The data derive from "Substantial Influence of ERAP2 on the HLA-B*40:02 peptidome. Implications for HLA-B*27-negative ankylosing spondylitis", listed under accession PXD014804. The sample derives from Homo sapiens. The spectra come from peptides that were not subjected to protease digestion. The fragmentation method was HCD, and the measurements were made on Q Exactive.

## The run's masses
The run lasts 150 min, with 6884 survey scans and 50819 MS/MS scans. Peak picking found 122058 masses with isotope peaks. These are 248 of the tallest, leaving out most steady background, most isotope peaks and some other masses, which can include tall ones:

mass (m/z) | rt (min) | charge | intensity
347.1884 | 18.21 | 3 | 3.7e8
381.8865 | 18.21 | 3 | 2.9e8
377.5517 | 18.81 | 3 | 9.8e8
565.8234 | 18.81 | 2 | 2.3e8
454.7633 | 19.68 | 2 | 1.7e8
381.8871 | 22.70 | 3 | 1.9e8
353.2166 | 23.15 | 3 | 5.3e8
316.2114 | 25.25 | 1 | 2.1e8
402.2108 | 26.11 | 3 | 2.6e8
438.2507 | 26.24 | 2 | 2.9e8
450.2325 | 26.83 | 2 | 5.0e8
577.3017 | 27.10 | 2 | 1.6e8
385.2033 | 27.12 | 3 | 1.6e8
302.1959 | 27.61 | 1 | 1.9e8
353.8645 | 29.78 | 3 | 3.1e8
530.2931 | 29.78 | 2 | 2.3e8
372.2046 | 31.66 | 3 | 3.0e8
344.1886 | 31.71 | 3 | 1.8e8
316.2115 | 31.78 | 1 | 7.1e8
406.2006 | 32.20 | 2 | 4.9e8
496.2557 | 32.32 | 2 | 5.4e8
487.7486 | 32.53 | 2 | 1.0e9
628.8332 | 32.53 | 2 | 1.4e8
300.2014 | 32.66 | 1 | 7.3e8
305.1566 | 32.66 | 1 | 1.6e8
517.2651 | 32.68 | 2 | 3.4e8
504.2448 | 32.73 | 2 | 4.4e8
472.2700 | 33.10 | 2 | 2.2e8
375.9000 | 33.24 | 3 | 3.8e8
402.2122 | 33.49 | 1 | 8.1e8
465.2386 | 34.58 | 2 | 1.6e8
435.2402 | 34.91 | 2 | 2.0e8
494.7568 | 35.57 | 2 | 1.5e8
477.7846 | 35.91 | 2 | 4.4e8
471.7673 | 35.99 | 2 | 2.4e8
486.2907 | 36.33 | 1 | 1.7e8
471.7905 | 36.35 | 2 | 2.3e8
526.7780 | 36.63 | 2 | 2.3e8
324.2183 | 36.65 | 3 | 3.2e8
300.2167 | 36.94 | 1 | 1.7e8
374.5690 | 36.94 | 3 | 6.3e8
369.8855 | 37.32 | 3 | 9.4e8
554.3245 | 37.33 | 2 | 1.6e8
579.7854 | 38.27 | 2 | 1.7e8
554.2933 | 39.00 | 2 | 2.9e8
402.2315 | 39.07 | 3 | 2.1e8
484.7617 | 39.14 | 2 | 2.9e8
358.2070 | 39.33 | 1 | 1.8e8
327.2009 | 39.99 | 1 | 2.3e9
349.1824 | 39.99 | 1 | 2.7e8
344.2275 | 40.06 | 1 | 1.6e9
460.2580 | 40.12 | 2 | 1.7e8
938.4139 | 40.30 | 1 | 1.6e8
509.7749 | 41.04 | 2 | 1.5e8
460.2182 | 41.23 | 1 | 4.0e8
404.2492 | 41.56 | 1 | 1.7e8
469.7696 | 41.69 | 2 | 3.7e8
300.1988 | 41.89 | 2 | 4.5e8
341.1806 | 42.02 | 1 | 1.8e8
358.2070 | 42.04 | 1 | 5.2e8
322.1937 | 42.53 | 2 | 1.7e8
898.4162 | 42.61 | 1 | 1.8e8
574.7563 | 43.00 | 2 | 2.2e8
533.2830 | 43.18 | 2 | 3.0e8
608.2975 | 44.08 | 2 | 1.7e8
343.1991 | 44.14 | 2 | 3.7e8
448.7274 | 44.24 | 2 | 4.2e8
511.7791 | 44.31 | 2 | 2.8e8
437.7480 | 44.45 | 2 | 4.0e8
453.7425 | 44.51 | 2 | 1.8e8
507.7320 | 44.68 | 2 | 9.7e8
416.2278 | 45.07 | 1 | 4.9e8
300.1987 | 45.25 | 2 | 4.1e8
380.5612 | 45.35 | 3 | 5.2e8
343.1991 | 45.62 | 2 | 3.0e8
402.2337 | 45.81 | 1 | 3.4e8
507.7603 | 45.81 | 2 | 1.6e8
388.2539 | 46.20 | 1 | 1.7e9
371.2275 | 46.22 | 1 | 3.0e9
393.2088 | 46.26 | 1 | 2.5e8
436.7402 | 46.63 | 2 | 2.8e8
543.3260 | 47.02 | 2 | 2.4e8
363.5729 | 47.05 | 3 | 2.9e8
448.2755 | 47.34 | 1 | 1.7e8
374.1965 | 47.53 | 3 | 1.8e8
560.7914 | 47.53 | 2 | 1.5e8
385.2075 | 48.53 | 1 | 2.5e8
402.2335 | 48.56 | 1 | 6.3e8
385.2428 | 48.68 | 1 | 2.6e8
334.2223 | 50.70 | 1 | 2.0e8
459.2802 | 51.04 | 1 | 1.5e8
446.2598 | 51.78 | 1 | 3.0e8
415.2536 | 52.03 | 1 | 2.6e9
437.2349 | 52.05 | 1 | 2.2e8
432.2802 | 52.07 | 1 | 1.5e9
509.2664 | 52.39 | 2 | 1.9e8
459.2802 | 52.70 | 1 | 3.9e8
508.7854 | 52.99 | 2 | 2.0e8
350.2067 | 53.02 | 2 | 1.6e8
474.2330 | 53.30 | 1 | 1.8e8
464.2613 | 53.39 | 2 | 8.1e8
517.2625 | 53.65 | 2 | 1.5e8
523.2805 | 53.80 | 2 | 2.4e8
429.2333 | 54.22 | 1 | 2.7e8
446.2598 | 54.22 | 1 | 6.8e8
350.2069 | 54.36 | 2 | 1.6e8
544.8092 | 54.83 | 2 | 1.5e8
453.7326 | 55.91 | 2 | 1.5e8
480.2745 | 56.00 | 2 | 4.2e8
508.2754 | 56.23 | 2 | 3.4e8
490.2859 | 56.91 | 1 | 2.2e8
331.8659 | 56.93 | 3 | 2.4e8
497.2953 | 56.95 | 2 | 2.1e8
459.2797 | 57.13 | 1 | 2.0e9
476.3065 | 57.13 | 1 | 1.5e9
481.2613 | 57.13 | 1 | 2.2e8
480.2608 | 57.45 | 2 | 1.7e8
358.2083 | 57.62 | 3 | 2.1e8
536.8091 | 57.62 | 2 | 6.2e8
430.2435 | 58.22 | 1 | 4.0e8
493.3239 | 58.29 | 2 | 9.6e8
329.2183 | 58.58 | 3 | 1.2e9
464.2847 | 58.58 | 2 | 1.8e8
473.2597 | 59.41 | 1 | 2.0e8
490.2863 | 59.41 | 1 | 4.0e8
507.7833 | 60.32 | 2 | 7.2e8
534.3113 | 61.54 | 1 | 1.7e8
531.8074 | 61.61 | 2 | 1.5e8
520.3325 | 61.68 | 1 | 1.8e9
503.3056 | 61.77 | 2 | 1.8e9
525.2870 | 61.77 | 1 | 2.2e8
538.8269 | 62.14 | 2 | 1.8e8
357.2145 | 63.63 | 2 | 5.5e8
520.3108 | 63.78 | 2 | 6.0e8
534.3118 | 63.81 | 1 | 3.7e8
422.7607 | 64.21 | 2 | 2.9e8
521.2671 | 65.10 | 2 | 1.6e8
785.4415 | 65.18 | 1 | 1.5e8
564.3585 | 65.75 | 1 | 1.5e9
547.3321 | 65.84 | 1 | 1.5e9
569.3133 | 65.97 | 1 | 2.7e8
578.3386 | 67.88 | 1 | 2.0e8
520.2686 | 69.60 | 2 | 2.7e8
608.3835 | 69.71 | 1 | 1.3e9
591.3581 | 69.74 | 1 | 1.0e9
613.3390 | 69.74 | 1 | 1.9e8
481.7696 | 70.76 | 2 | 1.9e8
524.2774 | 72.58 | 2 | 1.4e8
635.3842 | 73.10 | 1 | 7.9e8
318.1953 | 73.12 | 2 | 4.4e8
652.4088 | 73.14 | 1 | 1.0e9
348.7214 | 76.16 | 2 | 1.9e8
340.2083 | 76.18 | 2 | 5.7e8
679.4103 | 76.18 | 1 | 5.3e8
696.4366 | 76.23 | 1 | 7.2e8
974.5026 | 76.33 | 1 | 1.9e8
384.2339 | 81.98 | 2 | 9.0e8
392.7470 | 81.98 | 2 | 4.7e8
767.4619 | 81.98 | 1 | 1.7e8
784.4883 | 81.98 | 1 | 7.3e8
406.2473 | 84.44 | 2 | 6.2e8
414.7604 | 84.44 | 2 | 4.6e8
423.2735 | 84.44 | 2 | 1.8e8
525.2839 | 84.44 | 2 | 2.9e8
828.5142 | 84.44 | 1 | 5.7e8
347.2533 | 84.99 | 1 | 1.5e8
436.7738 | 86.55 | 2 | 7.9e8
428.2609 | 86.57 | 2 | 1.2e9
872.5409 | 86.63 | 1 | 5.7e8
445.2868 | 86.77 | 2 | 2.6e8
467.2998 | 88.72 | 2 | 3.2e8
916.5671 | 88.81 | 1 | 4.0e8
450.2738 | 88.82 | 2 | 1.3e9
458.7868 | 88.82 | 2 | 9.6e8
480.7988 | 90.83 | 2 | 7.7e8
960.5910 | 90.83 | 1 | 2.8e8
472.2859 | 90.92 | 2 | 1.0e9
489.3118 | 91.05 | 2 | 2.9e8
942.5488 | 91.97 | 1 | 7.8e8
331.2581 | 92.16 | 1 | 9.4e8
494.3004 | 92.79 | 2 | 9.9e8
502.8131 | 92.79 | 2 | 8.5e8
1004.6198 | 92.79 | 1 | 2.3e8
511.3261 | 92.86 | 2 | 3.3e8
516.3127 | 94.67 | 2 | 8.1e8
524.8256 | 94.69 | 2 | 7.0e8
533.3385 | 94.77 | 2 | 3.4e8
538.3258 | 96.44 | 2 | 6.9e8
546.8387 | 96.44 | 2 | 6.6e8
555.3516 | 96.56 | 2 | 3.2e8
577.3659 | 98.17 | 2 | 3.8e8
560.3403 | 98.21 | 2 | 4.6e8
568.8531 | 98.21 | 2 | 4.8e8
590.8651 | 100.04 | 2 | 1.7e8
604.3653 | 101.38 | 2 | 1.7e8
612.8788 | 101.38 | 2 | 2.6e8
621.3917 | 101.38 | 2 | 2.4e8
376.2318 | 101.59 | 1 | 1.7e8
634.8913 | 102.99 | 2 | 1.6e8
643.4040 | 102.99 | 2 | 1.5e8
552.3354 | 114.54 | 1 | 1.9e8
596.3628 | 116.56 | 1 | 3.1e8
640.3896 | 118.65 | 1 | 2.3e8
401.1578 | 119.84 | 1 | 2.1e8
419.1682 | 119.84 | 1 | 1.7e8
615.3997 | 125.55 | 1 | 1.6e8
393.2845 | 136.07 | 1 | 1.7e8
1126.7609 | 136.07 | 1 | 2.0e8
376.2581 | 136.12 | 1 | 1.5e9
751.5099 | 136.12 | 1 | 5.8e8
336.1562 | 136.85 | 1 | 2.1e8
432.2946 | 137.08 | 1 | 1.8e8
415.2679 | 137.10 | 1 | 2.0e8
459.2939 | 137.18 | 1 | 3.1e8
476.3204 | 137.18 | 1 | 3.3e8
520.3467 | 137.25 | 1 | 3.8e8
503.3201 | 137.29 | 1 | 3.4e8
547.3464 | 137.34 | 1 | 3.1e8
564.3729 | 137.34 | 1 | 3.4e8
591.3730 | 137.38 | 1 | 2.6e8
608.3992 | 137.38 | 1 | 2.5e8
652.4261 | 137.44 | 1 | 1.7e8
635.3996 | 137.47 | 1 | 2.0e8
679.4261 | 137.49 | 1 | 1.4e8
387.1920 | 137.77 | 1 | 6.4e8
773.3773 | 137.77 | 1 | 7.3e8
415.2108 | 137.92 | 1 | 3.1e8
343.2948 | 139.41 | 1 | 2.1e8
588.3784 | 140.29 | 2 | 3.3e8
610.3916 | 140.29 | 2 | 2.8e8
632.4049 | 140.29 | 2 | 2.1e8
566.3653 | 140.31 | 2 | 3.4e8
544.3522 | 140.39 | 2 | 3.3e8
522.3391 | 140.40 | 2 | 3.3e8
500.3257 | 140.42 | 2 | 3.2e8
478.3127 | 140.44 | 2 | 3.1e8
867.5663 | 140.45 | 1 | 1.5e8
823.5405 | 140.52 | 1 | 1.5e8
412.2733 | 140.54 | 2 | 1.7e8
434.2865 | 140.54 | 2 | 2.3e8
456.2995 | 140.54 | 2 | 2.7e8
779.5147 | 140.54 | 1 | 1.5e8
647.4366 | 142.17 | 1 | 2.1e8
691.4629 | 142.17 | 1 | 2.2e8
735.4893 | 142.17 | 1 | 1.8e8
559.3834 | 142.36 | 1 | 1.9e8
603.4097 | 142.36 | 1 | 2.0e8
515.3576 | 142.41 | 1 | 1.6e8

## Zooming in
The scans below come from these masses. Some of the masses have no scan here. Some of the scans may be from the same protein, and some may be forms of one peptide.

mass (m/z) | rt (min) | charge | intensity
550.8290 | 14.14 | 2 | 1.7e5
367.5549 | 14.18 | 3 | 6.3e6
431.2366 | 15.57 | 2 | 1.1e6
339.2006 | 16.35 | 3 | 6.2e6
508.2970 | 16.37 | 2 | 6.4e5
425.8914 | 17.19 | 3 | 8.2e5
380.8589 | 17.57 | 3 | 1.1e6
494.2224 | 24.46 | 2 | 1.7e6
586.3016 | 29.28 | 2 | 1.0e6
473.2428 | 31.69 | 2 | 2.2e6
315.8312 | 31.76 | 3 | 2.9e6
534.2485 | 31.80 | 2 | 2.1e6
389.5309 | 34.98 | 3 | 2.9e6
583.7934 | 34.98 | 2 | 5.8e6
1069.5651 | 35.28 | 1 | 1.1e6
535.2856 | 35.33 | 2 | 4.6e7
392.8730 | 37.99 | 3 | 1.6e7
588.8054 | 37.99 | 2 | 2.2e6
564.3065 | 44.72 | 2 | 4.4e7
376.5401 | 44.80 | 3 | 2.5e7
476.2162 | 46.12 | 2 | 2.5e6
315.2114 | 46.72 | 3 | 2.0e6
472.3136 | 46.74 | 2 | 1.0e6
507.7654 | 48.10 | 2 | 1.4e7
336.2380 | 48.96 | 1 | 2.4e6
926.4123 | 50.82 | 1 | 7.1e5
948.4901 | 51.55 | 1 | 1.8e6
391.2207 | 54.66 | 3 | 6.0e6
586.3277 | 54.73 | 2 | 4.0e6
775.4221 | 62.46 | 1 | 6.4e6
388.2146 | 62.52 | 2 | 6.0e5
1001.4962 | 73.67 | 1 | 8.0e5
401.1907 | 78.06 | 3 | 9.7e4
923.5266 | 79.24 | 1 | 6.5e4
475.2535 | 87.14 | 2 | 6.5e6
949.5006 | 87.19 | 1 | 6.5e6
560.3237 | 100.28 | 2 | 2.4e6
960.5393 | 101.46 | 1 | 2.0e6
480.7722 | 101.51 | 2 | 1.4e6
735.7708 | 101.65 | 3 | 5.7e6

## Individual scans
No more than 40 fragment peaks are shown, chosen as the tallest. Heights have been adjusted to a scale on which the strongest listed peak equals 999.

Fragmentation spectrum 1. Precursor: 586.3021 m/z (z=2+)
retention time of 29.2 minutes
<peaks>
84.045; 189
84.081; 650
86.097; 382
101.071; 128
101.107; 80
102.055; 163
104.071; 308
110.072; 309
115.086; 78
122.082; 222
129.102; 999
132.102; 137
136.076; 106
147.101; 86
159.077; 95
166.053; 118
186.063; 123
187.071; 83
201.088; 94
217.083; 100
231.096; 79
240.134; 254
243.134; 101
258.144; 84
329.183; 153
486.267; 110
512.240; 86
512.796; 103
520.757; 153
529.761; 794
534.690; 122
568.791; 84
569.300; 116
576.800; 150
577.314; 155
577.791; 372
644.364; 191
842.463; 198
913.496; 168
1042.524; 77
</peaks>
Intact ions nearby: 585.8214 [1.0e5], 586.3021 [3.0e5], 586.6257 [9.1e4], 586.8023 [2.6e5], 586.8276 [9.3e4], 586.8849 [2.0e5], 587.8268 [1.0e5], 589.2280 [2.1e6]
First choice: AERENFHRL
Estimated probability: 60%
Could also be: n/a
Peaks accounted for: 84.05 -> imm. E-H2O | 86.10 -> imm. L/I | 102.06 -> imm. E | 110.07 -> imm. H | 132.10 -> y1 | 201.09 -> b2 | 486.27 -> y7++ | 512.24 -> b8-NH3++ | 520.76 -> b8++ | 577.79 -> precursor-NH3++

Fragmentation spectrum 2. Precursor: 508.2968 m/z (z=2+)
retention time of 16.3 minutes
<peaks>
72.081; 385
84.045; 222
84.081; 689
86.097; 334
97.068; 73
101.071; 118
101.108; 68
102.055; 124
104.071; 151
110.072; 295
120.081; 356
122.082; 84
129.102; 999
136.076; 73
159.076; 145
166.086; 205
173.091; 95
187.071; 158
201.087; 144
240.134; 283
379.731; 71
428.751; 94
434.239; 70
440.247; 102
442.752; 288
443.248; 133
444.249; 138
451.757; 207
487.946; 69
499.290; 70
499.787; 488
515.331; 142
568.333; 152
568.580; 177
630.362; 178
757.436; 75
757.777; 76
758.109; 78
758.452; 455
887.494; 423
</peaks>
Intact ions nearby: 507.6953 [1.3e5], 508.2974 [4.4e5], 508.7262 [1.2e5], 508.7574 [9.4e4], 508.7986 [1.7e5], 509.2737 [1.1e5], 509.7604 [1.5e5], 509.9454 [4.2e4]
First choice: KEKDRQVL
Estimated probability: 65%
Could also be: KEKDVQRL - 25%
Fragments explained for the leading candidate: 72.08 -> imm. V | 84.05 -> imm. E-H2O | 84.08 -> imm. K-NH3 | 86.10 -> imm. L/I | 101.07 -> imm. Q | 101.11 -> a1 | 102.06 -> imm. E | 240.13 -> b2-H2O | 379.73 -> y6++ | 434.24 -> b7-NH3++ | 442.75 -> b7++ | 444.25 -> y7++ | 499.29 -> precursor-H2O++ | 499.79 -> precursor-NH3++ | 515.33 -> y4 | 630.36 -> y5 | 758.45 -> y6 | 887.49 -> y7

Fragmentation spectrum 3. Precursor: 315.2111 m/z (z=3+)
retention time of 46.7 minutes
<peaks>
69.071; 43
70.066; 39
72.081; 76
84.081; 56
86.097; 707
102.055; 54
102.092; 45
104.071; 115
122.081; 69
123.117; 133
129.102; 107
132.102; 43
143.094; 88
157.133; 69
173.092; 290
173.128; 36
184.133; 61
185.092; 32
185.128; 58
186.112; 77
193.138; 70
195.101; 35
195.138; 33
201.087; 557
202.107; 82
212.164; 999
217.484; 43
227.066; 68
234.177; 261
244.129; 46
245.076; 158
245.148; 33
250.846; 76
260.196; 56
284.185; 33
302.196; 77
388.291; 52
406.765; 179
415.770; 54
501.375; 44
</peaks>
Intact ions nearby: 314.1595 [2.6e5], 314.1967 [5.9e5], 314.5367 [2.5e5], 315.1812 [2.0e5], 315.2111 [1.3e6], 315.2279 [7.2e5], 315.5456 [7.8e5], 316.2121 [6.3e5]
First choice: LLDTLKKL
Estimated probability: 85%
Could also be: IETVIKKL - 5%
Fragments explained for the leading candidate: 84.08 -> imm. K-NH3 | 86.10 -> imm. L/I | 132.10 -> y1 | 260.20 -> y2 | 388.29 -> y3 | 406.77 -> b7++ | 415.77 -> y7++ | 501.38 -> y4

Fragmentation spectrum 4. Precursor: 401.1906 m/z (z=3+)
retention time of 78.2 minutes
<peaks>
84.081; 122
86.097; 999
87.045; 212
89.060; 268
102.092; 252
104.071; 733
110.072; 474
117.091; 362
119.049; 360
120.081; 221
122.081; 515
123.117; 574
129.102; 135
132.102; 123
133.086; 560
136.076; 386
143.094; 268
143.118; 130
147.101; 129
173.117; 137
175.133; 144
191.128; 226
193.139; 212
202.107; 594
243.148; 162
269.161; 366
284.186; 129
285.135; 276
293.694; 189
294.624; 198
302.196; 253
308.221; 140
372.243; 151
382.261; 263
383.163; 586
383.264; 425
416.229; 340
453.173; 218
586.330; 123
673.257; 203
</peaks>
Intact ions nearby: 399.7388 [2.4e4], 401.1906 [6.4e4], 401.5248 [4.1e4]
First choice: AEHDYGLFHL
Estimated probability: 99%
Could also be: n/a
Peaks accounted for: 86.10 -> imm. L/I | 110.07 -> imm. H | 120.08 -> imm. F | 132.10 -> y1 | 136.08 -> imm. Y | 269.16 -> y2 | 416.23 -> y3 | 453.17 -> b4 | 586.33 -> y5 | 673.26 -> b6

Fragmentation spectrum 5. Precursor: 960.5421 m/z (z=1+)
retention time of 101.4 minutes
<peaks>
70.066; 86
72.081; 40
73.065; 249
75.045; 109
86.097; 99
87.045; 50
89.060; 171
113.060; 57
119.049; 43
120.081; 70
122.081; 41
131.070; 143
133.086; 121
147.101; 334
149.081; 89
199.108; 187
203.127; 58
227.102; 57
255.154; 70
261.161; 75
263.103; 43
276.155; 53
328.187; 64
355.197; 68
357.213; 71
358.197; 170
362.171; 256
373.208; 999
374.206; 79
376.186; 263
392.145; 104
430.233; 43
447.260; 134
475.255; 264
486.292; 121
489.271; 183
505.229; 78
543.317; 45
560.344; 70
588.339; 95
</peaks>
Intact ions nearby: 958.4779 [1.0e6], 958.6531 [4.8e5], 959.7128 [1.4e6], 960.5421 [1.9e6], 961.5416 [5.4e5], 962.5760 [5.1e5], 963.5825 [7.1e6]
First choice: VDFLLPTGV
Estimated probability: 98%
Could also be: n/a
Peaks accounted for: 70.07 -> imm. P | 72.08 -> imm. V | 86.10 -> imm. L/I | 120.08 -> imm. F | 199.11 -> int PT | 261.16 -> int FL | 263.10 -> int DF | 276.16 -> y3 | 355.20 -> y4-H2O | 362.17 -> b3 | 373.21 -> y4 | 376.19 -> int DFL | 447.26 -> a4 | 475.26 -> b4 | 486.29 -> y5 | 489.27 -> int DFLL | 560.34 -> a5 | 588.34 -> b5

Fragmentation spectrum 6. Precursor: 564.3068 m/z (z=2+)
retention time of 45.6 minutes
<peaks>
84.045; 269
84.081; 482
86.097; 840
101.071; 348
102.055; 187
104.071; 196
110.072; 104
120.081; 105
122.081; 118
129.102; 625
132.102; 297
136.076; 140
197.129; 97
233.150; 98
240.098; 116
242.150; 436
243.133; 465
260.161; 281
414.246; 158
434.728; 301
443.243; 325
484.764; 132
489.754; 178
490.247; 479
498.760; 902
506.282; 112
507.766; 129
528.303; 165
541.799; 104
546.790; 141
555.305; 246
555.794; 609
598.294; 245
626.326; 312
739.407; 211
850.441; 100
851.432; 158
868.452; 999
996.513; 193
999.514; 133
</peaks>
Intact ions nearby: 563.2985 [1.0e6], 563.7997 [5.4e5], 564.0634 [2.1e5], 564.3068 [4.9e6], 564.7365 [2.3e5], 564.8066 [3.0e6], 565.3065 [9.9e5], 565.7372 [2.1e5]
First choice: KERPDLEQL
Estimated probability: 99%
Could also be: n/a
Peaks accounted for: 84.05 -> imm. E-H2O | 84.08 -> imm. K-NH3 | 86.10 -> imm. L/I | 101.07 -> imm. Q | 102.06 -> imm. E | 132.10 -> y1 | 242.15 -> y2-H2O | 243.13 -> y2-NH3 | 260.16 -> y2 | 414.25 -> b3 | 434.73 -> b7++ | 489.75 -> b8-H2O++ | 490.25 -> b8-NH3++ | 498.76 -> b8++ | 555.31 -> precursor-H2O++ | 555.79 -> precursor-NH3++ | 626.33 -> b5 | 739.41 -> b6 | 850.44 -> b7-H2O | 851.43 -> b7-NH3 | 868.45 -> b7 | 996.51 -> b8 | 999.51 -> y8

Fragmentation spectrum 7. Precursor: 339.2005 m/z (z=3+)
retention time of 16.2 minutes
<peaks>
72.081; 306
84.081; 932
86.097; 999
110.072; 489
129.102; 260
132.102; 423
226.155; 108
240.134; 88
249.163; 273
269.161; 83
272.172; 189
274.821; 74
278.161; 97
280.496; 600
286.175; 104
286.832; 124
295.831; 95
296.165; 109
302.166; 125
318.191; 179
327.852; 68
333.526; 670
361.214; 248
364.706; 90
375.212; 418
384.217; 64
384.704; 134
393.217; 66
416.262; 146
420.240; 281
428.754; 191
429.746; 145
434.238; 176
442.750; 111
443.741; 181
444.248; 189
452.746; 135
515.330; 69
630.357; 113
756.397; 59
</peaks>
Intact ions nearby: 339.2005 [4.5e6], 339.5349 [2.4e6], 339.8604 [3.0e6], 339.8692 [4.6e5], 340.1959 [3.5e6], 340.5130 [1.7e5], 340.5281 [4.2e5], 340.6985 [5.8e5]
First choice: KEKDRQVL
Estimated probability: 75%
Could also be: KEKDVQRL - 15%
Fragments explained for the leading candidate: 72.08 -> imm. V | 84.08 -> imm. K-NH3 | 86.10 -> imm. L/I | 132.10 -> y1 | 240.13 -> b2-H2O | 333.53 -> precursor-NH3+++ | 384.70 -> b6-NH3++ | 393.22 -> b6++ | 434.24 -> b7-NH3++ | 442.75 -> b7++ | 444.25 -> y7++ | 515.33 -> y4 | 630.36 -> y5

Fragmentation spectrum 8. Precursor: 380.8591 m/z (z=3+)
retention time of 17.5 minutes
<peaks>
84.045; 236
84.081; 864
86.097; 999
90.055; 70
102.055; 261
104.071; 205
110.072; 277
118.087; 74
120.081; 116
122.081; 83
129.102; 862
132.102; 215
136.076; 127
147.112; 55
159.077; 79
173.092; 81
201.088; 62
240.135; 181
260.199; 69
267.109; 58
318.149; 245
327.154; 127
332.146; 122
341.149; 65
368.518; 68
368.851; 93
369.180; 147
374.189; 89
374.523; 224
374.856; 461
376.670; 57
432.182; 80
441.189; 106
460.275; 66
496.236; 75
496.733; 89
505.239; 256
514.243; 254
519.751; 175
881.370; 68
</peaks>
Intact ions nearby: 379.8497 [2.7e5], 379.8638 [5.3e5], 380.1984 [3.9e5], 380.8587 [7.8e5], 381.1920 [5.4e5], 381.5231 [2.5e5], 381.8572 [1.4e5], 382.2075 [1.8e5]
First choice: EEREHAEKL
Estimated probability: 99%
Could also be: n/a
Peaks accounted for: 84.05 -> imm. E-H2O | 84.08 -> imm. K-NH3 | 86.10 -> imm. L/I | 102.06 -> a1 | 110.07 -> imm. H | 132.10 -> y1 | 173.09 -> int AE-CO | 201.09 -> int AE | 260.20 -> y2 | 267.11 -> int EH | 332.15 -> b5-H2O++ | 341.15 -> b5++ | 374.86 -> precursor-H2O+++ | 376.67 -> b6++ | 432.18 -> b7-H2O++ | 441.19 -> b7++ | 460.28 -> y4 | 496.24 -> b8-H2O++ | 496.73 -> b8-NH3++ | 505.24 -> b8++ | 881.37 -> b7

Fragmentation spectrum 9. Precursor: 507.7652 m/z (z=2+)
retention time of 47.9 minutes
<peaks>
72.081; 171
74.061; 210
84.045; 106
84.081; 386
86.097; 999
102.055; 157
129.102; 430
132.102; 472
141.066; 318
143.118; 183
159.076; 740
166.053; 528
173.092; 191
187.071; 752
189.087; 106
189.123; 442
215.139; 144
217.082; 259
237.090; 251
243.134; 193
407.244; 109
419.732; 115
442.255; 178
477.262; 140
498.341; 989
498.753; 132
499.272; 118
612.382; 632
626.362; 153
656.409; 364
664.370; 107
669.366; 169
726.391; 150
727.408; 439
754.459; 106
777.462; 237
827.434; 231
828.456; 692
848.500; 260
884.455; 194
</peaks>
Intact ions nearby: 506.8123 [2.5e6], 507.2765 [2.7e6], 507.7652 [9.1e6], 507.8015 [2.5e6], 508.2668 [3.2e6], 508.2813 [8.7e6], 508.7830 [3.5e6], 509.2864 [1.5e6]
First choice: GETDNPRLL
Estimated probability: 99%
Could also be: n/a
Peaks accounted for: 74.06 -> imm. T | 84.05 -> imm. E-H2O | 86.10 -> imm. L/I | 102.06 -> imm. E | 132.10 -> y1 | 159.08 -> a2 | 187.07 -> b2 | 189.09 -> int TD-CO | 217.08 -> int TD | 498.34 -> y4 | 612.38 -> y5 | 727.41 -> y6 | 828.46 -> y7

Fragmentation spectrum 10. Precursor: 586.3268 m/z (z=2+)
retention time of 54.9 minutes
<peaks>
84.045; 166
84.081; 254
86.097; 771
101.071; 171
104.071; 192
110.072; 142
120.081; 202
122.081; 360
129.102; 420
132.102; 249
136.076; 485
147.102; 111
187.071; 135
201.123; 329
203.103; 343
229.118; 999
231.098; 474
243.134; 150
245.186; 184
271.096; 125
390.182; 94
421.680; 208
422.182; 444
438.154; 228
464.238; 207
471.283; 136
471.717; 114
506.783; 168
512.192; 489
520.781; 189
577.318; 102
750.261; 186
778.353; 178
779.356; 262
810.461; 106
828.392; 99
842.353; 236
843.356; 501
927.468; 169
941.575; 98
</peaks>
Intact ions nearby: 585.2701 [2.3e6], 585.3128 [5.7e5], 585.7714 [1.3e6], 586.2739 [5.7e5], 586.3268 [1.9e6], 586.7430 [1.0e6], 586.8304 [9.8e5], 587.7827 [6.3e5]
First choice: TEFQGHKVIL
Estimated probability: 90%
Could also be: n/a
Peaks accounted for: 84.05 -> imm. E-H2O | 84.08 -> imm. K-NH3 | 86.10 -> imm. L/I | 101.07 -> imm. Q | 110.07 -> imm. H | 120.08 -> imm. F | 132.10 -> y1 | 203.10 -> a2 | 231.10 -> b2 | 245.19 -> y2 | 464.24 -> b8++ | 471.28 -> y8++ | 520.78 -> b9++ | 577.32 -> precursor-H2O++ | 828.39 -> b7 | 927.47 -> b8

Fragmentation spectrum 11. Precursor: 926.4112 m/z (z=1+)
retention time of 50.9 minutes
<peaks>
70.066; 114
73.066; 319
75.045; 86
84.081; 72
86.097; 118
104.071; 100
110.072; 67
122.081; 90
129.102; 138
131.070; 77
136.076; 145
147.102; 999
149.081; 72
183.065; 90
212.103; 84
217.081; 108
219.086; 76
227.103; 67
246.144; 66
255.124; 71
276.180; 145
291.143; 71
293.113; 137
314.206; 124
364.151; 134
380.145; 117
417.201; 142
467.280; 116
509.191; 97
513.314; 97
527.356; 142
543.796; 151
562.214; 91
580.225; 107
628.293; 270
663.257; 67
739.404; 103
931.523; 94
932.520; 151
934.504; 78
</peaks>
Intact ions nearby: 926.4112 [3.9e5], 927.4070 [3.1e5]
First choice: SEYEATNL
Estimated probability: 99%
Could also be: n/a
Peaks accounted for: 86.10 -> imm. L/I | 136.08 -> imm. Y | 217.08 -> b2 | 246.14 -> y2 | 380.15 -> b3 | 509.19 -> b4 | 562.21 -> b5-H2O | 580.23 -> b5 | 663.26 -> b6-H2O

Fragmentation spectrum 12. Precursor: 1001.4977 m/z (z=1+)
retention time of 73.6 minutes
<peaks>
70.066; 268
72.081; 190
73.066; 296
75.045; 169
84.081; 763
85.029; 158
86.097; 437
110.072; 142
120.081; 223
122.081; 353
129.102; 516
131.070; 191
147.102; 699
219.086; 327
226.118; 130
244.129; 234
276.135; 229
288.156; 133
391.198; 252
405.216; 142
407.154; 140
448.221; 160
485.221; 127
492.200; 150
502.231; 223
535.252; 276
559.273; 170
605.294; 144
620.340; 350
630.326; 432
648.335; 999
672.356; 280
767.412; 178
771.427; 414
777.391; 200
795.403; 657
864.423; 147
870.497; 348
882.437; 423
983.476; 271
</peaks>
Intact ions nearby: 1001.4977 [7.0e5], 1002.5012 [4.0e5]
First choice: KDFGSIFST
Estimated probability: 98%
Could also be: n/a
Peaks accounted for: 84.08 -> imm. K-NH3 | 86.10 -> imm. L/I | 120.08 -> imm. F | 244.13 -> b2 | 391.20 -> b3 | 405.22 -> int FGSI | 407.15 -> int DFGS | 448.22 -> b4 | 535.25 -> b5 | 620.34 -> a6 | 630.33 -> b6-H2O | 648.34 -> b6 | 767.41 -> a7 | 777.39 -> b7-H2O | 795.40 -> b7 | 864.42 -> b8-H2O | 882.44 -> b8 | 983.48 -> precursor-H2O

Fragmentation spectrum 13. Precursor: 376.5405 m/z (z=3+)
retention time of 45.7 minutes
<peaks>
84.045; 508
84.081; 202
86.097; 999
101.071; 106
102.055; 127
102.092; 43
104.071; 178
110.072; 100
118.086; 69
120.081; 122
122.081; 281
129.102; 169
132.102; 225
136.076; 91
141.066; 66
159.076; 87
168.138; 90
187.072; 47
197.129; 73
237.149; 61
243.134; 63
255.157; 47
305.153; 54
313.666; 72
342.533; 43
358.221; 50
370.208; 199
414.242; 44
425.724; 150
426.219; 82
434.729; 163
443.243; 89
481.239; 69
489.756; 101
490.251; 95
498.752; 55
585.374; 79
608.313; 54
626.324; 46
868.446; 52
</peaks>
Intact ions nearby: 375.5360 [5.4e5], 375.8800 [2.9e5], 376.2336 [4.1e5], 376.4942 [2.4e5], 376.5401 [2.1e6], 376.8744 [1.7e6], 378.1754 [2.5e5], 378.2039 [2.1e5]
Same neutral mass as scan 6, in a different charge state and at about the same time. Shared peaks include scan 6's b3, b5, b7, b7++, b8++ and y1.
First choice: KERPDLEQL
Estimated probability: 99%
Could also be: n/a
Peaks accounted for: 84.05 -> imm. E-H2O | 84.08 -> imm. K-NH3 | 86.10 -> imm. L/I | 101.07 -> imm. Q | 102.06 -> imm. E | 132.10 -> y1 | 243.13 -> y2-NH3 | 305.15 -> b5-NH3++ | 313.67 -> b5++ | 370.21 -> b6++ | 414.24 -> b3 | 425.72 -> b7-H2O++ | 426.22 -> b7-NH3++ | 434.73 -> b7++ | 489.76 -> b8-H2O++ | 490.25 -> b8-NH3++ | 498.75 -> b8++ | 608.31 -> b5-H2O | 626.32 -> b5 | 868.45 -> b7

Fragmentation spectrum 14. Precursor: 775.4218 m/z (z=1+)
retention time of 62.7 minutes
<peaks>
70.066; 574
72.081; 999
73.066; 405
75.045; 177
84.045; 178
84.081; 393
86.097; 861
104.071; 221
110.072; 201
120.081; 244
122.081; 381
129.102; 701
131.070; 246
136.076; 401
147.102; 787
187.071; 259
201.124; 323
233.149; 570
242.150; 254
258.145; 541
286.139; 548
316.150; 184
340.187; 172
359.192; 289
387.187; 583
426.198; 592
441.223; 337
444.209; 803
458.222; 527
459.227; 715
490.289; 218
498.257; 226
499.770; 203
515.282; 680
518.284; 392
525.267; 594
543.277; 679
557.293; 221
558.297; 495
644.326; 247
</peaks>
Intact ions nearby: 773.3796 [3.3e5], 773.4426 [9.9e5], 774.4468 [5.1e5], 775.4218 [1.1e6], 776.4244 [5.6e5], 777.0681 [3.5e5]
First choice: GEVTGVTL
Estimated probability: 98%
Could also be: n/a
Peaks accounted for: 72.08 -> imm. V | 84.05 -> imm. E-H2O | 86.10 -> imm. L/I | 187.07 -> b2 | 201.12 -> int VT | 233.15 -> y2 | 258.15 -> a3 | 286.14 -> b3 | 359.19 -> a4 | 387.19 -> b4 | 426.20 -> b5-H2O | 444.21 -> b5 | 490.29 -> y5 | 515.28 -> a6 | 525.27 -> b6-H2O | 543.28 -> b6 | 644.33 -> b7

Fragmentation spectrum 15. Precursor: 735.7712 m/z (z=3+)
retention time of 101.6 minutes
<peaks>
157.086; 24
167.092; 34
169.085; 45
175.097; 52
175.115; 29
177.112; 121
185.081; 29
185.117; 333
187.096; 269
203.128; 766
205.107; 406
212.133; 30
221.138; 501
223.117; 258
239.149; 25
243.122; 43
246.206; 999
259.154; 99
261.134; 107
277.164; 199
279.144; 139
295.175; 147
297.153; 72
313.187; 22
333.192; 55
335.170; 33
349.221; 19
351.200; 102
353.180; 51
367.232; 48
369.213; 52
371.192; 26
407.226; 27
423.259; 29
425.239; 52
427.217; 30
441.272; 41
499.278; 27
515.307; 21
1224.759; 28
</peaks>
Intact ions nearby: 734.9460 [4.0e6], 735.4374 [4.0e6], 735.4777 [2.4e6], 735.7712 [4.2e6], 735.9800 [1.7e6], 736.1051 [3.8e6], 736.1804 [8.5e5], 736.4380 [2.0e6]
First choice: none found

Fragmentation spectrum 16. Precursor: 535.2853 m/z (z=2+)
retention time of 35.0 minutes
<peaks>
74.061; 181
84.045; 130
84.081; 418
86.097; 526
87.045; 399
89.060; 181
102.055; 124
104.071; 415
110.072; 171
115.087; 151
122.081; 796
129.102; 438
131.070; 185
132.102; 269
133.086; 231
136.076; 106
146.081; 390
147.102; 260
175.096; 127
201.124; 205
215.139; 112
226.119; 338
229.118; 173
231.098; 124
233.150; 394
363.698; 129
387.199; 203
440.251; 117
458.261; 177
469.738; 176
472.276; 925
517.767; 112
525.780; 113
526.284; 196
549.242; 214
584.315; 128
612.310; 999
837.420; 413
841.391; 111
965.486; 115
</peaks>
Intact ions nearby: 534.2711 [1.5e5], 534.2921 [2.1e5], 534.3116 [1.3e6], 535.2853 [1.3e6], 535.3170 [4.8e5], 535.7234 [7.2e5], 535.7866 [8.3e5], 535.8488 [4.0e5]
First choice: TERPQPQTL
Estimated probability: 99%
Could also be: n/a
Peaks accounted for: 74.06 -> a1 | 84.05 -> imm. E-H2O | 86.10 -> imm. L/I | 102.06 -> imm. E | 132.10 -> y1 | 215.14 -> y2-H2O | 231.10 -> b2 | 233.15 -> y2 | 387.20 -> b3 | 440.25 -> y4-H2O | 458.26 -> y4 | 469.74 -> b8++ | 526.28 -> precursor-H2O++ | 584.32 -> a5 | 612.31 -> b5 | 837.42 -> b7

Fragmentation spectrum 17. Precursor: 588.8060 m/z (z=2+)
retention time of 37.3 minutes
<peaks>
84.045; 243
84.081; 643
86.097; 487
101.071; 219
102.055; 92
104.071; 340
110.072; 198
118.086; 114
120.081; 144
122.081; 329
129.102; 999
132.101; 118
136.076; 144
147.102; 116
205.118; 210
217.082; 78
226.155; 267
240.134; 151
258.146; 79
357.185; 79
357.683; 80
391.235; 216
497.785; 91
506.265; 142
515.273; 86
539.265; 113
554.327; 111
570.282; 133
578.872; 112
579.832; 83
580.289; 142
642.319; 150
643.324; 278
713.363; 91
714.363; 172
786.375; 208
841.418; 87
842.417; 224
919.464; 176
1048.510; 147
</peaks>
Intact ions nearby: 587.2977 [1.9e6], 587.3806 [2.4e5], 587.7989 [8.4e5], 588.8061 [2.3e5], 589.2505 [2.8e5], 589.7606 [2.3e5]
First choice: KEVEYHPKF
Estimated probability: 99%
Could also be: n/a
Peaks accounted for: 84.05 -> imm. E-H2O | 84.08 -> imm. K-NH3 | 102.06 -> imm. E | 110.07 -> imm. H | 120.08 -> imm. F | 136.08 -> imm. Y | 240.13 -> b2-H2O | 258.15 -> b2 | 391.24 -> y3 | 506.27 -> b8++ | 580.29 -> precursor-NH3++ | 786.38 -> b6 | 919.46 -> y7 | 1048.51 -> y8

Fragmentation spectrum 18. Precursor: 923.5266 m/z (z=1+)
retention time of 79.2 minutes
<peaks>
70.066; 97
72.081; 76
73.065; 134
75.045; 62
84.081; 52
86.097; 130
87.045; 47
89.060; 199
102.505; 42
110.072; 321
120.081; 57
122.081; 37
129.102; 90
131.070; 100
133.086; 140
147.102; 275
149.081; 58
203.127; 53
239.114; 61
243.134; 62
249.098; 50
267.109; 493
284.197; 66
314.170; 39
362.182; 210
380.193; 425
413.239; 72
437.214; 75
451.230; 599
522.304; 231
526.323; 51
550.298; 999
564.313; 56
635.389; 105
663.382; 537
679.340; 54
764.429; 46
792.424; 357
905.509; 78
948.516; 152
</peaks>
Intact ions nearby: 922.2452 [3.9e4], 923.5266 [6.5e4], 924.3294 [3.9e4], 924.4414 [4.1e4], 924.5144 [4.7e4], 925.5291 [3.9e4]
First choice: HEIAVLEL
Estimated probability: 90%
Could also be: n/a
Peaks accounted for: 72.08 -> imm. V | 86.10 -> imm. L/I | 110.07 -> imm. H | 239.11 -> a2 | 243.13 -> y2-H2O | 267.11 -> b2 | 284.20 -> int IAV | 314.17 -> int EIA | 380.19 -> b3 | 413.24 -> int EIAV | 451.23 -> b4 | 522.30 -> a5 | 526.32 -> y5-H2O | 550.30 -> b5 | 635.39 -> a6 | 663.38 -> b6 | 764.43 -> a7 | 792.42 -> b7 | 905.51 -> precursor-H2O

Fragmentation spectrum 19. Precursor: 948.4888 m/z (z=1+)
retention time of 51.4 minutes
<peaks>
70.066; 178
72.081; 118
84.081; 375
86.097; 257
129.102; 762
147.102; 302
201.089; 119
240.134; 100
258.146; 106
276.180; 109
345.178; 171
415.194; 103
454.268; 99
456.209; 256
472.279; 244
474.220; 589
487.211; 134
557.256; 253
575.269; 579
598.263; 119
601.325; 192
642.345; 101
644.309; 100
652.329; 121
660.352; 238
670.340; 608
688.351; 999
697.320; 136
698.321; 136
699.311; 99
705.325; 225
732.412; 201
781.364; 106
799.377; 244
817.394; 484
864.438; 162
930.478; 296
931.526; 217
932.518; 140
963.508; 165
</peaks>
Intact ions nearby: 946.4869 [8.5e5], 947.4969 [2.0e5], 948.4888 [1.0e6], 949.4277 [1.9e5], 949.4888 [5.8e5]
First choice: SEKETIEL
Estimated probability: 99%
Could also be: n/a
Peaks accounted for: 84.08 -> imm. K-NH3 | 86.10 -> imm. L/I | 240.13 -> int EK-H2O | 258.15 -> int EK | 345.18 -> b3 | 456.21 -> b4-H2O | 472.28 -> int KETI | 474.22 -> b4 | 557.26 -> b5-H2O | 575.27 -> b5 | 660.35 -> a6 | 670.34 -> b6-H2O | 688.35 -> b6 | 732.41 -> y6 | 799.38 -> b7-H2O | 817.39 -> b7 | 930.48 -> precursor-H2O

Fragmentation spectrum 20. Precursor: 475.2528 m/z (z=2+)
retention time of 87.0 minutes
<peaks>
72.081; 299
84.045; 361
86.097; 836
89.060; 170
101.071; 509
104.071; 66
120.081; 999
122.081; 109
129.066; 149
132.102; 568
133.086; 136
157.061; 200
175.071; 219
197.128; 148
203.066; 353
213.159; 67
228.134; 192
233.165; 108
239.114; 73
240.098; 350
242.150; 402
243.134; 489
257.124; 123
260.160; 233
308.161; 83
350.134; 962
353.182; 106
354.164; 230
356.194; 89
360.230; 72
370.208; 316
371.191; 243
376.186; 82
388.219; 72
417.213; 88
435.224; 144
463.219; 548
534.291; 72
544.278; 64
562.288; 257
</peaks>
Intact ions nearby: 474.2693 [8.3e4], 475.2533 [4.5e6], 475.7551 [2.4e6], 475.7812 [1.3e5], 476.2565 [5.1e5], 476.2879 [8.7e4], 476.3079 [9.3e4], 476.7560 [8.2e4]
First choice: SDFLVQQL
Estimated probability: 99%
Could also be: n/a
Peaks accounted for: 72.08 -> imm. V | 84.05 -> imm. Q-NH3 | 86.10 -> imm. L/I | 101.07 -> imm. Q | 120.08 -> imm. F | 132.10 -> y1 | 175.07 -> a2 | 203.07 -> b2 | 213.16 -> int LV | 228.13 -> int VQ | 242.15 -> y2-H2O | 243.13 -> y2-NH3 | 257.12 -> int QQ | 260.16 -> y2 | 350.13 -> b3 | 356.19 -> int VQQ | 360.23 -> int FLV | 370.21 -> y3-H2O | 371.19 -> y3-NH3 | 376.19 -> int DFL | 388.22 -> y3 | 435.22 -> a4 | 463.22 -> b4 | 534.29 -> a5 | 544.28 -> b5-H2O | 562.29 -> b5

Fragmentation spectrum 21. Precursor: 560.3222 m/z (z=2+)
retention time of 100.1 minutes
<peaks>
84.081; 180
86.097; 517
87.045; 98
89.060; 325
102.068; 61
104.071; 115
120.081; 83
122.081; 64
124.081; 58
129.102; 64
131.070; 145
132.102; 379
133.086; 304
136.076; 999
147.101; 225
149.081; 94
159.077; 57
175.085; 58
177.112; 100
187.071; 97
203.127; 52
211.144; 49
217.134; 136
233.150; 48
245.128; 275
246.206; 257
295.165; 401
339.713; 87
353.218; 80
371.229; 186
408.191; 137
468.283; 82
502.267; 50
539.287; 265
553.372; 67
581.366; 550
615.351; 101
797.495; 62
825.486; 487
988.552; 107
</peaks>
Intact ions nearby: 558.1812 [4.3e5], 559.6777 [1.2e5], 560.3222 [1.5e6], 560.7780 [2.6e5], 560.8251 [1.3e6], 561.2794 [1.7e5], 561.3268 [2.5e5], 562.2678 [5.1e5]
First choice: KEIPIPFYL
Estimated probability: 90%
Could also be: n/a
Peaks accounted for: 84.08 -> imm. K-NH3 | 86.10 -> imm. L/I | 120.08 -> imm. F | 132.10 -> y1 | 136.08 -> imm. Y | 211.14 -> int IP | 217.13 -> int PF-CO | 245.13 -> int PF | 295.17 -> y2 | 339.71 -> b6++ | 353.22 -> b3-H2O | 371.23 -> b3 | 408.19 -> int PFY | 468.28 -> b4 | 539.29 -> y4 | 553.37 -> a5 | 581.37 -> b5 | 797.50 -> a7 | 825.49 -> b7 | 988.55 -> b8

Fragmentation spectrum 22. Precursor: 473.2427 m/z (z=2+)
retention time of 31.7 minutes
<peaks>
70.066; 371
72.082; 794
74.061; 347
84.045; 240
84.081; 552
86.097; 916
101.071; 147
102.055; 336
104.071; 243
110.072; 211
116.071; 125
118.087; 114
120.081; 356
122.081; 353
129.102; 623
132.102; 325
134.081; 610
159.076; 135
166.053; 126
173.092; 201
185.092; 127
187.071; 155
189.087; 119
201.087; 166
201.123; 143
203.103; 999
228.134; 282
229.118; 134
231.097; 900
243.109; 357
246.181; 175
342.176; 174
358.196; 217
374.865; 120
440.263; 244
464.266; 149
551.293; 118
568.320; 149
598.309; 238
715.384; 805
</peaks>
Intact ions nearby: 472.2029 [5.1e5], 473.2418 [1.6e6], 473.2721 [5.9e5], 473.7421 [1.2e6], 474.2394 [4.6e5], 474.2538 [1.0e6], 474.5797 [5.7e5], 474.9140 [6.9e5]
First choice: TEFQGHKV
Estimated probability: 99%
Could also be: n/a
Peaks accounted for: 72.08 -> imm. V | 74.06 -> a1 | 84.05 -> imm. E-H2O | 84.08 -> imm. K-NH3 | 101.07 -> imm. Q | 102.06 -> imm. E | 110.07 -> imm. H | 118.09 -> y1 | 120.08 -> imm. F | 203.10 -> a2 | 231.10 -> b2 | 246.18 -> y2 | 358.20 -> y6++ | 440.26 -> y4 | 551.29 -> y5-NH3 | 568.32 -> y5 | 715.38 -> y6

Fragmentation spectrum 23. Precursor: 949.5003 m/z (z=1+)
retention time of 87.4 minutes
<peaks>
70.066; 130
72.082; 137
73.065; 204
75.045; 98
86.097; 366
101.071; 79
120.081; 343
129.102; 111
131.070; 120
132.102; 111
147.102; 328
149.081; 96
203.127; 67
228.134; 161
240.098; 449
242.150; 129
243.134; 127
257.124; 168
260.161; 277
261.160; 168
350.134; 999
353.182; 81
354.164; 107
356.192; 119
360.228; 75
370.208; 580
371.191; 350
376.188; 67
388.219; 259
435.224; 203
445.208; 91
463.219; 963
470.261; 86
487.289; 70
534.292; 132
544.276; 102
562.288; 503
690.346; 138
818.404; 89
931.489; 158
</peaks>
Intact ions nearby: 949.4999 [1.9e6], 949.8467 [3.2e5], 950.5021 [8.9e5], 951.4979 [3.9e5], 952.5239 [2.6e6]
The same neutral mass as scan 20, at another charge and at about the same time. Recurring here: scan 20's b3, b4, b5, y1, y2 and y3.
First choice: SDFLVQQL
Estimated probability: 99%
Could also be: n/a
Peaks accounted for: 72.08 -> imm. V | 86.10 -> imm. L/I | 101.07 -> imm. Q | 120.08 -> imm. F | 132.10 -> y1 | 228.13 -> int VQ | 242.15 -> y2-H2O | 257.12 -> int QQ | 260.16 -> y2 | 261.16 -> int FL | 350.13 -> b3 | 356.19 -> int VQQ | 360.23 -> int FLV | 370.21 -> y3-H2O | 376.19 -> int DFL | 388.22 -> y3 | 435.22 -> a4 | 445.21 -> b4-H2O | 463.22 -> b4 | 470.26 -> y4-NH3 | 487.29 -> y4 | 534.29 -> a5 | 544.28 -> b5-H2O | 562.29 -> b5 | 690.35 -> b6 | 818.40 -> b7 | 931.49 -> precursor-H2O

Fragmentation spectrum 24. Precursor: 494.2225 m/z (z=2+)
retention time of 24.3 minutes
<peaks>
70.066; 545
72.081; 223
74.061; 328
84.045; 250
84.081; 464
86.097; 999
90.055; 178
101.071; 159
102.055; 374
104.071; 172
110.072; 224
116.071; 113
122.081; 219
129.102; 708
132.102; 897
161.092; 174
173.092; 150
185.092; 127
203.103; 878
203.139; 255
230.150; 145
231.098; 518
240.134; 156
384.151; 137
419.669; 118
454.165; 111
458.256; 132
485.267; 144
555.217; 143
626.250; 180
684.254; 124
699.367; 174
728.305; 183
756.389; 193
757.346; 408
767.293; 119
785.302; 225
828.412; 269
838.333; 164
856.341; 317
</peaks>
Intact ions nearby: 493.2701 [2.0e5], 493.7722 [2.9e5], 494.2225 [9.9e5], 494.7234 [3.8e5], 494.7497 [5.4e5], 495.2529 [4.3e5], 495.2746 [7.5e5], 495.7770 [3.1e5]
First choice: TESNHDTAL
Estimated probability: 99%
Could also be: n/a
Peaks accounted for: 74.06 -> a1 | 84.05 -> imm. E-H2O | 86.10 -> imm. L/I | 102.06 -> imm. E | 110.07 -> imm. H | 132.10 -> y1 | 173.09 -> int TA | 203.10 -> a2 | 203.14 -> y2 | 231.10 -> b2 | 384.15 -> b7-H2O++ | 419.67 -> b8-H2O++ | 454.17 -> int SNHD | 684.25 -> b6 | 757.35 -> y7 | 767.29 -> b7-H2O | 785.30 -> b7 | 838.33 -> b8-H2O | 856.34 -> b8

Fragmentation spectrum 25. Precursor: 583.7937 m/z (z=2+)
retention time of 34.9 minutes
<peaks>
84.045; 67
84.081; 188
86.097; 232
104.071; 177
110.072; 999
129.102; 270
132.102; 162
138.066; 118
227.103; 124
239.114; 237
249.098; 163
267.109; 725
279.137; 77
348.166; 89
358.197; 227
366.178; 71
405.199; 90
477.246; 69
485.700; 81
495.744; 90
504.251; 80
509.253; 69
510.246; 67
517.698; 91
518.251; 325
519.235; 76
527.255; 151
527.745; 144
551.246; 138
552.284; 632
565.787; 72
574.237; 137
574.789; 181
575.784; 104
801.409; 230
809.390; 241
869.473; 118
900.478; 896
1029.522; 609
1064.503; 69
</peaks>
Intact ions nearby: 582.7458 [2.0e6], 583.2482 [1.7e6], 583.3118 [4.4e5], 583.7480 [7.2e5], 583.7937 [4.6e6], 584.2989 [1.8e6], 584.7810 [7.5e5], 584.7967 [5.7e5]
First choice: HEVGRTEPEL
Estimated probability: 99%
Could also be: n/a
Peaks accounted for: 84.05 -> imm. E-H2O | 86.10 -> imm. L/I | 110.07 -> imm. H | 132.10 -> y1 | 227.10 -> int EP | 239.11 -> a2 | 249.10 -> b2-H2O | 267.11 -> b2 | 348.17 -> b3-H2O | 358.20 -> y3 | 366.18 -> b3 | 405.20 -> b7++ | 518.25 -> b9++ | 574.79 -> precursor-H2O++ | 801.41 -> y7 | 809.39 -> b7 | 900.48 -> y8 | 1029.52 -> y9

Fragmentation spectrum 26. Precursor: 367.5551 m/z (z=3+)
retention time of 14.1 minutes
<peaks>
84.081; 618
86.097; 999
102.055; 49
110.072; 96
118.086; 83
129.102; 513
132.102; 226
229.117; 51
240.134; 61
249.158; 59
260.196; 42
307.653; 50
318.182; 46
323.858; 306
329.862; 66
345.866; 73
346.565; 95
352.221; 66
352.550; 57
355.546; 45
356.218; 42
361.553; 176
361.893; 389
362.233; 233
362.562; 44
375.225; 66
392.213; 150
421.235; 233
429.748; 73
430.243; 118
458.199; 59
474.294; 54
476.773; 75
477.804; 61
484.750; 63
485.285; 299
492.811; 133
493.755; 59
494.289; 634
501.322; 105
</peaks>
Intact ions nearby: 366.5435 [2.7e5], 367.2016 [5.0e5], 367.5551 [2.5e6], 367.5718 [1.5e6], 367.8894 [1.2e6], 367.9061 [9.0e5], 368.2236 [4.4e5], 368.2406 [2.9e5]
First choice: REGDRVKKL
Estimated probability: 95%
Could also be: n/a
Peaks accounted for: 84.08 -> imm. K-NH3 | 86.10 -> imm. L/I | 102.06 -> imm. E | 132.10 -> y1 | 260.20 -> y2 | 307.65 -> b5++ | 361.55 -> precursor-H2O+++ | 421.24 -> b7++ | 458.20 -> b4 | 476.77 -> b8-NH3++ | 485.29 -> b8++

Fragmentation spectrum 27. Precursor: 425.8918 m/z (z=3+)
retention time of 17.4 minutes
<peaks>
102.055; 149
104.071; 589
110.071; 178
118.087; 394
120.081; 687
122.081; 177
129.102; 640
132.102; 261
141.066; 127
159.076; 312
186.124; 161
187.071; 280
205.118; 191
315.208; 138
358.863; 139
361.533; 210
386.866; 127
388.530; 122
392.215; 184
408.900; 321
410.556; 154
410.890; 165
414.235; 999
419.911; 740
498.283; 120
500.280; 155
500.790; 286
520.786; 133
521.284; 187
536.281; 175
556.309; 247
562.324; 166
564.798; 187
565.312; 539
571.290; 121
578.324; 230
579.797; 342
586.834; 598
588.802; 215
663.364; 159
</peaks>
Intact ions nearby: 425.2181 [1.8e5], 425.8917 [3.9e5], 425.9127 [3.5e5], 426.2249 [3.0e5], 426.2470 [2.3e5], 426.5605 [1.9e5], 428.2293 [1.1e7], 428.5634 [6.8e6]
First choice: FEKRHKNMSV
Estimated probability: 90%
Could also be: n/a
Peaks accounted for: 102.06 -> imm. E | 110.07 -> imm. H | 118.09 -> y1 | 120.08 -> imm. F | 205.12 -> y2 | 500.28 -> y8++ | 536.28 -> b8++ | 564.80 -> y9++ | 571.29 -> b9-NH3++ | 579.80 -> b9++

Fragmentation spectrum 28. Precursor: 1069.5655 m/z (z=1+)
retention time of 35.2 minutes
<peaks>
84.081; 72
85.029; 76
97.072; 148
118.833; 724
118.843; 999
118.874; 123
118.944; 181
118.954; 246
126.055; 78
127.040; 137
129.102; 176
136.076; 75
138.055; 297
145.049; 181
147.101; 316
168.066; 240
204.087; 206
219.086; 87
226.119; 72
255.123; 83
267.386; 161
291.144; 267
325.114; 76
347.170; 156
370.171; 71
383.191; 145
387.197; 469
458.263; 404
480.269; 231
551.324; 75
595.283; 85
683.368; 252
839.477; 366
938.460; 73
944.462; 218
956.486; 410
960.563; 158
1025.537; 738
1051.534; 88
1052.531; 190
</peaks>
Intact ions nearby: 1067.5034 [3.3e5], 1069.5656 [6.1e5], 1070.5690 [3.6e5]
First choice: TERPQPQTL
Estimated probability: 98%
Could also be: n/a
Peaks accounted for: 387.20 -> b3 | 458.26 -> y4 | 595.28 -> b5-NH3 | 683.37 -> y6 | 839.48 -> y7 | 938.46 -> b8 | 1051.53 -> precursor-H2O | 1052.53 -> precursor-NH3

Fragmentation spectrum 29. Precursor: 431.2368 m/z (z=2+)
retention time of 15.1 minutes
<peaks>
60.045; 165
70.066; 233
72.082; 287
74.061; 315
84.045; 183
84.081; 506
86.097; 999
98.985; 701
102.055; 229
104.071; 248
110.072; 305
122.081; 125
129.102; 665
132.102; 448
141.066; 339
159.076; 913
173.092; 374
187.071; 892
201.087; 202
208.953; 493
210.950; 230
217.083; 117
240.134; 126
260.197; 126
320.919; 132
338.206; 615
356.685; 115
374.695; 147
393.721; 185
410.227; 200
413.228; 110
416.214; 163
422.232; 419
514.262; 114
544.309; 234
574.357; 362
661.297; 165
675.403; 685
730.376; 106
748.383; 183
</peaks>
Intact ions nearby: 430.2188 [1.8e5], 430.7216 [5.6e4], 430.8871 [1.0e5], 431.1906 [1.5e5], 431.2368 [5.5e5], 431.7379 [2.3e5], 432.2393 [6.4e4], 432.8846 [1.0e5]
First choice: GETGKEKL
Estimated probability: 98%
Could also be: n/a
Peaks accounted for: 74.06 -> imm. T | 84.05 -> imm. E-H2O | 84.08 -> imm. K-NH3 | 86.10 -> imm. L/I | 102.06 -> imm. E | 132.10 -> y1 | 159.08 -> a2 | 187.07 -> b2 | 260.20 -> y2 | 338.21 -> y6++ | 356.69 -> b7-H2O++ | 393.72 -> y7-H2O++ | 416.21 -> int ETGK | 422.23 -> precursor-H2O++ | 574.36 -> y5 | 675.40 -> y6 | 730.38 -> b7

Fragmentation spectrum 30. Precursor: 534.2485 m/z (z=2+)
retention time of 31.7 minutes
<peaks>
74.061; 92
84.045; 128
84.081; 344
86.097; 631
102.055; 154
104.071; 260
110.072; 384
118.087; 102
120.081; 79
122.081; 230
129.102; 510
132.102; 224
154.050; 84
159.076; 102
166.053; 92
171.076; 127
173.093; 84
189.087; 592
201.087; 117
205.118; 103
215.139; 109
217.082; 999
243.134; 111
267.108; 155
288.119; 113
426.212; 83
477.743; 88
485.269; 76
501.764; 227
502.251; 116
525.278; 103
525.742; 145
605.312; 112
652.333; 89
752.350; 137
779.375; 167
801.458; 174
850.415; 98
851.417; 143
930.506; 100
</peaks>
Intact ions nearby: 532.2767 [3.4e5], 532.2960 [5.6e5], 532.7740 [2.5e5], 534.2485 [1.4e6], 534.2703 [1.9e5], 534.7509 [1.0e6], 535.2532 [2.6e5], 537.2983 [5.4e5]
First choice: SEVM(+15.99)SKEEI
Estimated probability: 99%
Could also be: n/a
Peaks accounted for: 84.05 -> imm. E-H2O | 84.08 -> imm. K-NH3 | 86.10 -> imm. L/I | 102.06 -> imm. E | 132.10 -> y1 | 189.09 -> a2 | 217.08 -> b2 | 243.13 -> y2-H2O | 426.21 -> y7++ | 502.25 -> precursor-CH4SO++ | 525.74 -> precursor-NH3++ | 605.31 -> y5 | 752.35 -> y6 | 851.42 -> y7

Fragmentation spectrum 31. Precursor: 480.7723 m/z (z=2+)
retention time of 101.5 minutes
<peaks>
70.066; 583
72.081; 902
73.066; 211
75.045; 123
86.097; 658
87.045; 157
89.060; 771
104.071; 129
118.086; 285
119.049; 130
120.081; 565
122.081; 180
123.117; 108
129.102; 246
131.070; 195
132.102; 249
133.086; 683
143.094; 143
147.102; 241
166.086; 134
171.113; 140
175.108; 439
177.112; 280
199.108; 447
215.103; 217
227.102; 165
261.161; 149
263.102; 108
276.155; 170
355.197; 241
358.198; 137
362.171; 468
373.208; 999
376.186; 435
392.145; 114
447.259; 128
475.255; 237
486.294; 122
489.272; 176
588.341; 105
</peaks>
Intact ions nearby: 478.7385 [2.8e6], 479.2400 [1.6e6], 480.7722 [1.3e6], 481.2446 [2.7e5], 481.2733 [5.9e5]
Same neutral mass as scan 5, at another charge and at about the same time. Recurring here: that scan's b3, b4, b5, y3, y4 and y5.
First choice: VDFLLPTGV
Estimated probability: 99%
Could also be: n/a
Peaks accounted for: 70.07 -> imm. P | 72.08 -> imm. V | 86.10 -> imm. L/I | 118.09 -> y1 | 120.08 -> imm. F | 171.11 -> int PT-CO | 175.11 -> y2 | 199.11 -> int PT | 215.10 -> b2 | 261.16 -> int FL | 263.10 -> int DF | 276.16 -> y3 | 355.20 -> y4-H2O | 362.17 -> b3 | 373.21 -> y4 | 376.19 -> int DFL | 447.26 -> a4 | 475.26 -> b4 | 486.29 -> y5 | 489.27 -> int DFLL | 588.34 -> b5

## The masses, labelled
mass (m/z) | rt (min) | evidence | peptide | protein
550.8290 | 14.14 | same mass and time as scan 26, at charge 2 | REGDRVKKL | PIK3CD
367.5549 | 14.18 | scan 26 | REGDRVKKL | PIK3CD
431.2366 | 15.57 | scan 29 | GETGKEKL | RPS11
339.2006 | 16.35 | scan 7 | KEKDRQVL (uncertain) | FDFT1, if the peptide is right
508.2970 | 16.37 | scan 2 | KEKDRQVL (uncertain) | FDFT1, if the peptide is right
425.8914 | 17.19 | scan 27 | FEKRHKNMSV | RPS11
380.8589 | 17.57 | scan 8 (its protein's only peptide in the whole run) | EEREHAEKL | FTH1 (rests on one peptide)
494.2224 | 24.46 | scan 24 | TESNHDTAL | ANKHD1 (or a close relative)
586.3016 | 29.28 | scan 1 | AERENFHRL (uncertain) | UNC45A, if the peptide is right
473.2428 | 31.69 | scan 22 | TEFQGHKV | ZBTB6
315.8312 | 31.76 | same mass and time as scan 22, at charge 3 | TEFQGHKV | ZBTB6
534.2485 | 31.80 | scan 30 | SEVM(+15.99)SKEEI | HELLS
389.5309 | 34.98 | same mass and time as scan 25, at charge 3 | HEVGRTEPEL | HMOX1
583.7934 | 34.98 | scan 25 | HEVGRTEPEL | HMOX1
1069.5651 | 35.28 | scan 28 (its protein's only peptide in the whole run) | TERPQPQTL | DCTN6 (rests on one peptide)
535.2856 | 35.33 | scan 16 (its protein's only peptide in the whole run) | TERPQPQTL | DCTN6 (rests on one peptide)
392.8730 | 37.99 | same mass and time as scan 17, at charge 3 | KEVEYHPKF | DNAH17
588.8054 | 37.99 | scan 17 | KEVEYHPKF | DNAH17
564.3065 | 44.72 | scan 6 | KERPDLEQL | DNAH17
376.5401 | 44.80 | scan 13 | KERPDLEQL | DNAH17
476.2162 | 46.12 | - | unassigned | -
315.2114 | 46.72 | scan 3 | LLDTLKKL | -
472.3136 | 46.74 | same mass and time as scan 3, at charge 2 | LLDTLKKL | -
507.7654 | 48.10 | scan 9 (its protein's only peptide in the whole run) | GETDNPRLL | REL (rests on one peptide)
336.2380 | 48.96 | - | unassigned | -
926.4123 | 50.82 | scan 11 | SEYEATNL | VIRMA
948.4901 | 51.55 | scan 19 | SEKETIEL | HELLS
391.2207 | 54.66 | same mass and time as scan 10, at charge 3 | TEFQGHKVIL | ZBTB6
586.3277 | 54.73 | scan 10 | TEFQGHKVIL | ZBTB6
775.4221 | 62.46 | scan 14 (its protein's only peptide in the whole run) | GEVTGVTL | B4GALNT1 (rests on one peptide)
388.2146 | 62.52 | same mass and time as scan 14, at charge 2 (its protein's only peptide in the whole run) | GEVTGVTL | B4GALNT1 (rests on one peptide)
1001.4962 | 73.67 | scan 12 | KDFGSIFST | SMC2
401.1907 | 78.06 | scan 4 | AEHDYGLFHL | VIRMA
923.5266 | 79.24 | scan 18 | HEIAVLEL | STK17A (or a close relative)
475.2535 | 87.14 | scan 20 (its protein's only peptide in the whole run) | SDFLVQQL | KEAP1 (rests on one peptide)
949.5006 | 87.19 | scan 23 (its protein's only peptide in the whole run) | SDFLVQQL | KEAP1 (rests on one peptide)
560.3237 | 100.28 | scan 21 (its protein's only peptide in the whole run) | KEIPIPFYL | SCARB1 (rests on one peptide)
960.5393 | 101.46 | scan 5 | VDFLLPTGV | PIK3CD
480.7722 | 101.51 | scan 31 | VDFLLPTGV | PIK3CD
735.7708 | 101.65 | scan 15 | unassigned | -

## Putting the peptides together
- Scans 4 and 11: 2 peptides of Protein virilizer homolog (VIRMA, Q69YN4). These scans cover residues 723-730 and 1355-1364 of its 1812 residues.
- Scans 5, 26 and 31: 2 peptides of Phosphatidylinositol 4,5-bisphosphate 3-kinase catalytic subunit delta isoform (PIK3CD, O00329). These scans cover residues 22-30 and 104-112 of its 1044 residues.
- Scans 6, 13 and 17: 2 peptides of Dynein axonemal heavy chain 17 (DNAH17, Q9UFH2). These scans cover residues 3517-3525 and 3569-3577 of its 4462 residues.
- Scans 10 and 22: 2 peptides of Zinc finger and BTB domain-containing protein 6 (ZBTB6, Q15916). These scans cover residues 42-51 of its 424 residues.
- Scans 19 and 30: 2 peptides of Lymphoid-specific helicase (HELLS, Q9NRZ9). These scans cover residues 139-147 and 495-502 of its 838 residues.
- Scans 27 and 29: 2 peptides of Small ribosomal subunit protein uS17 (RPS11, P62280). These scans cover residues 26-33 and 102-111 of its 158 residues.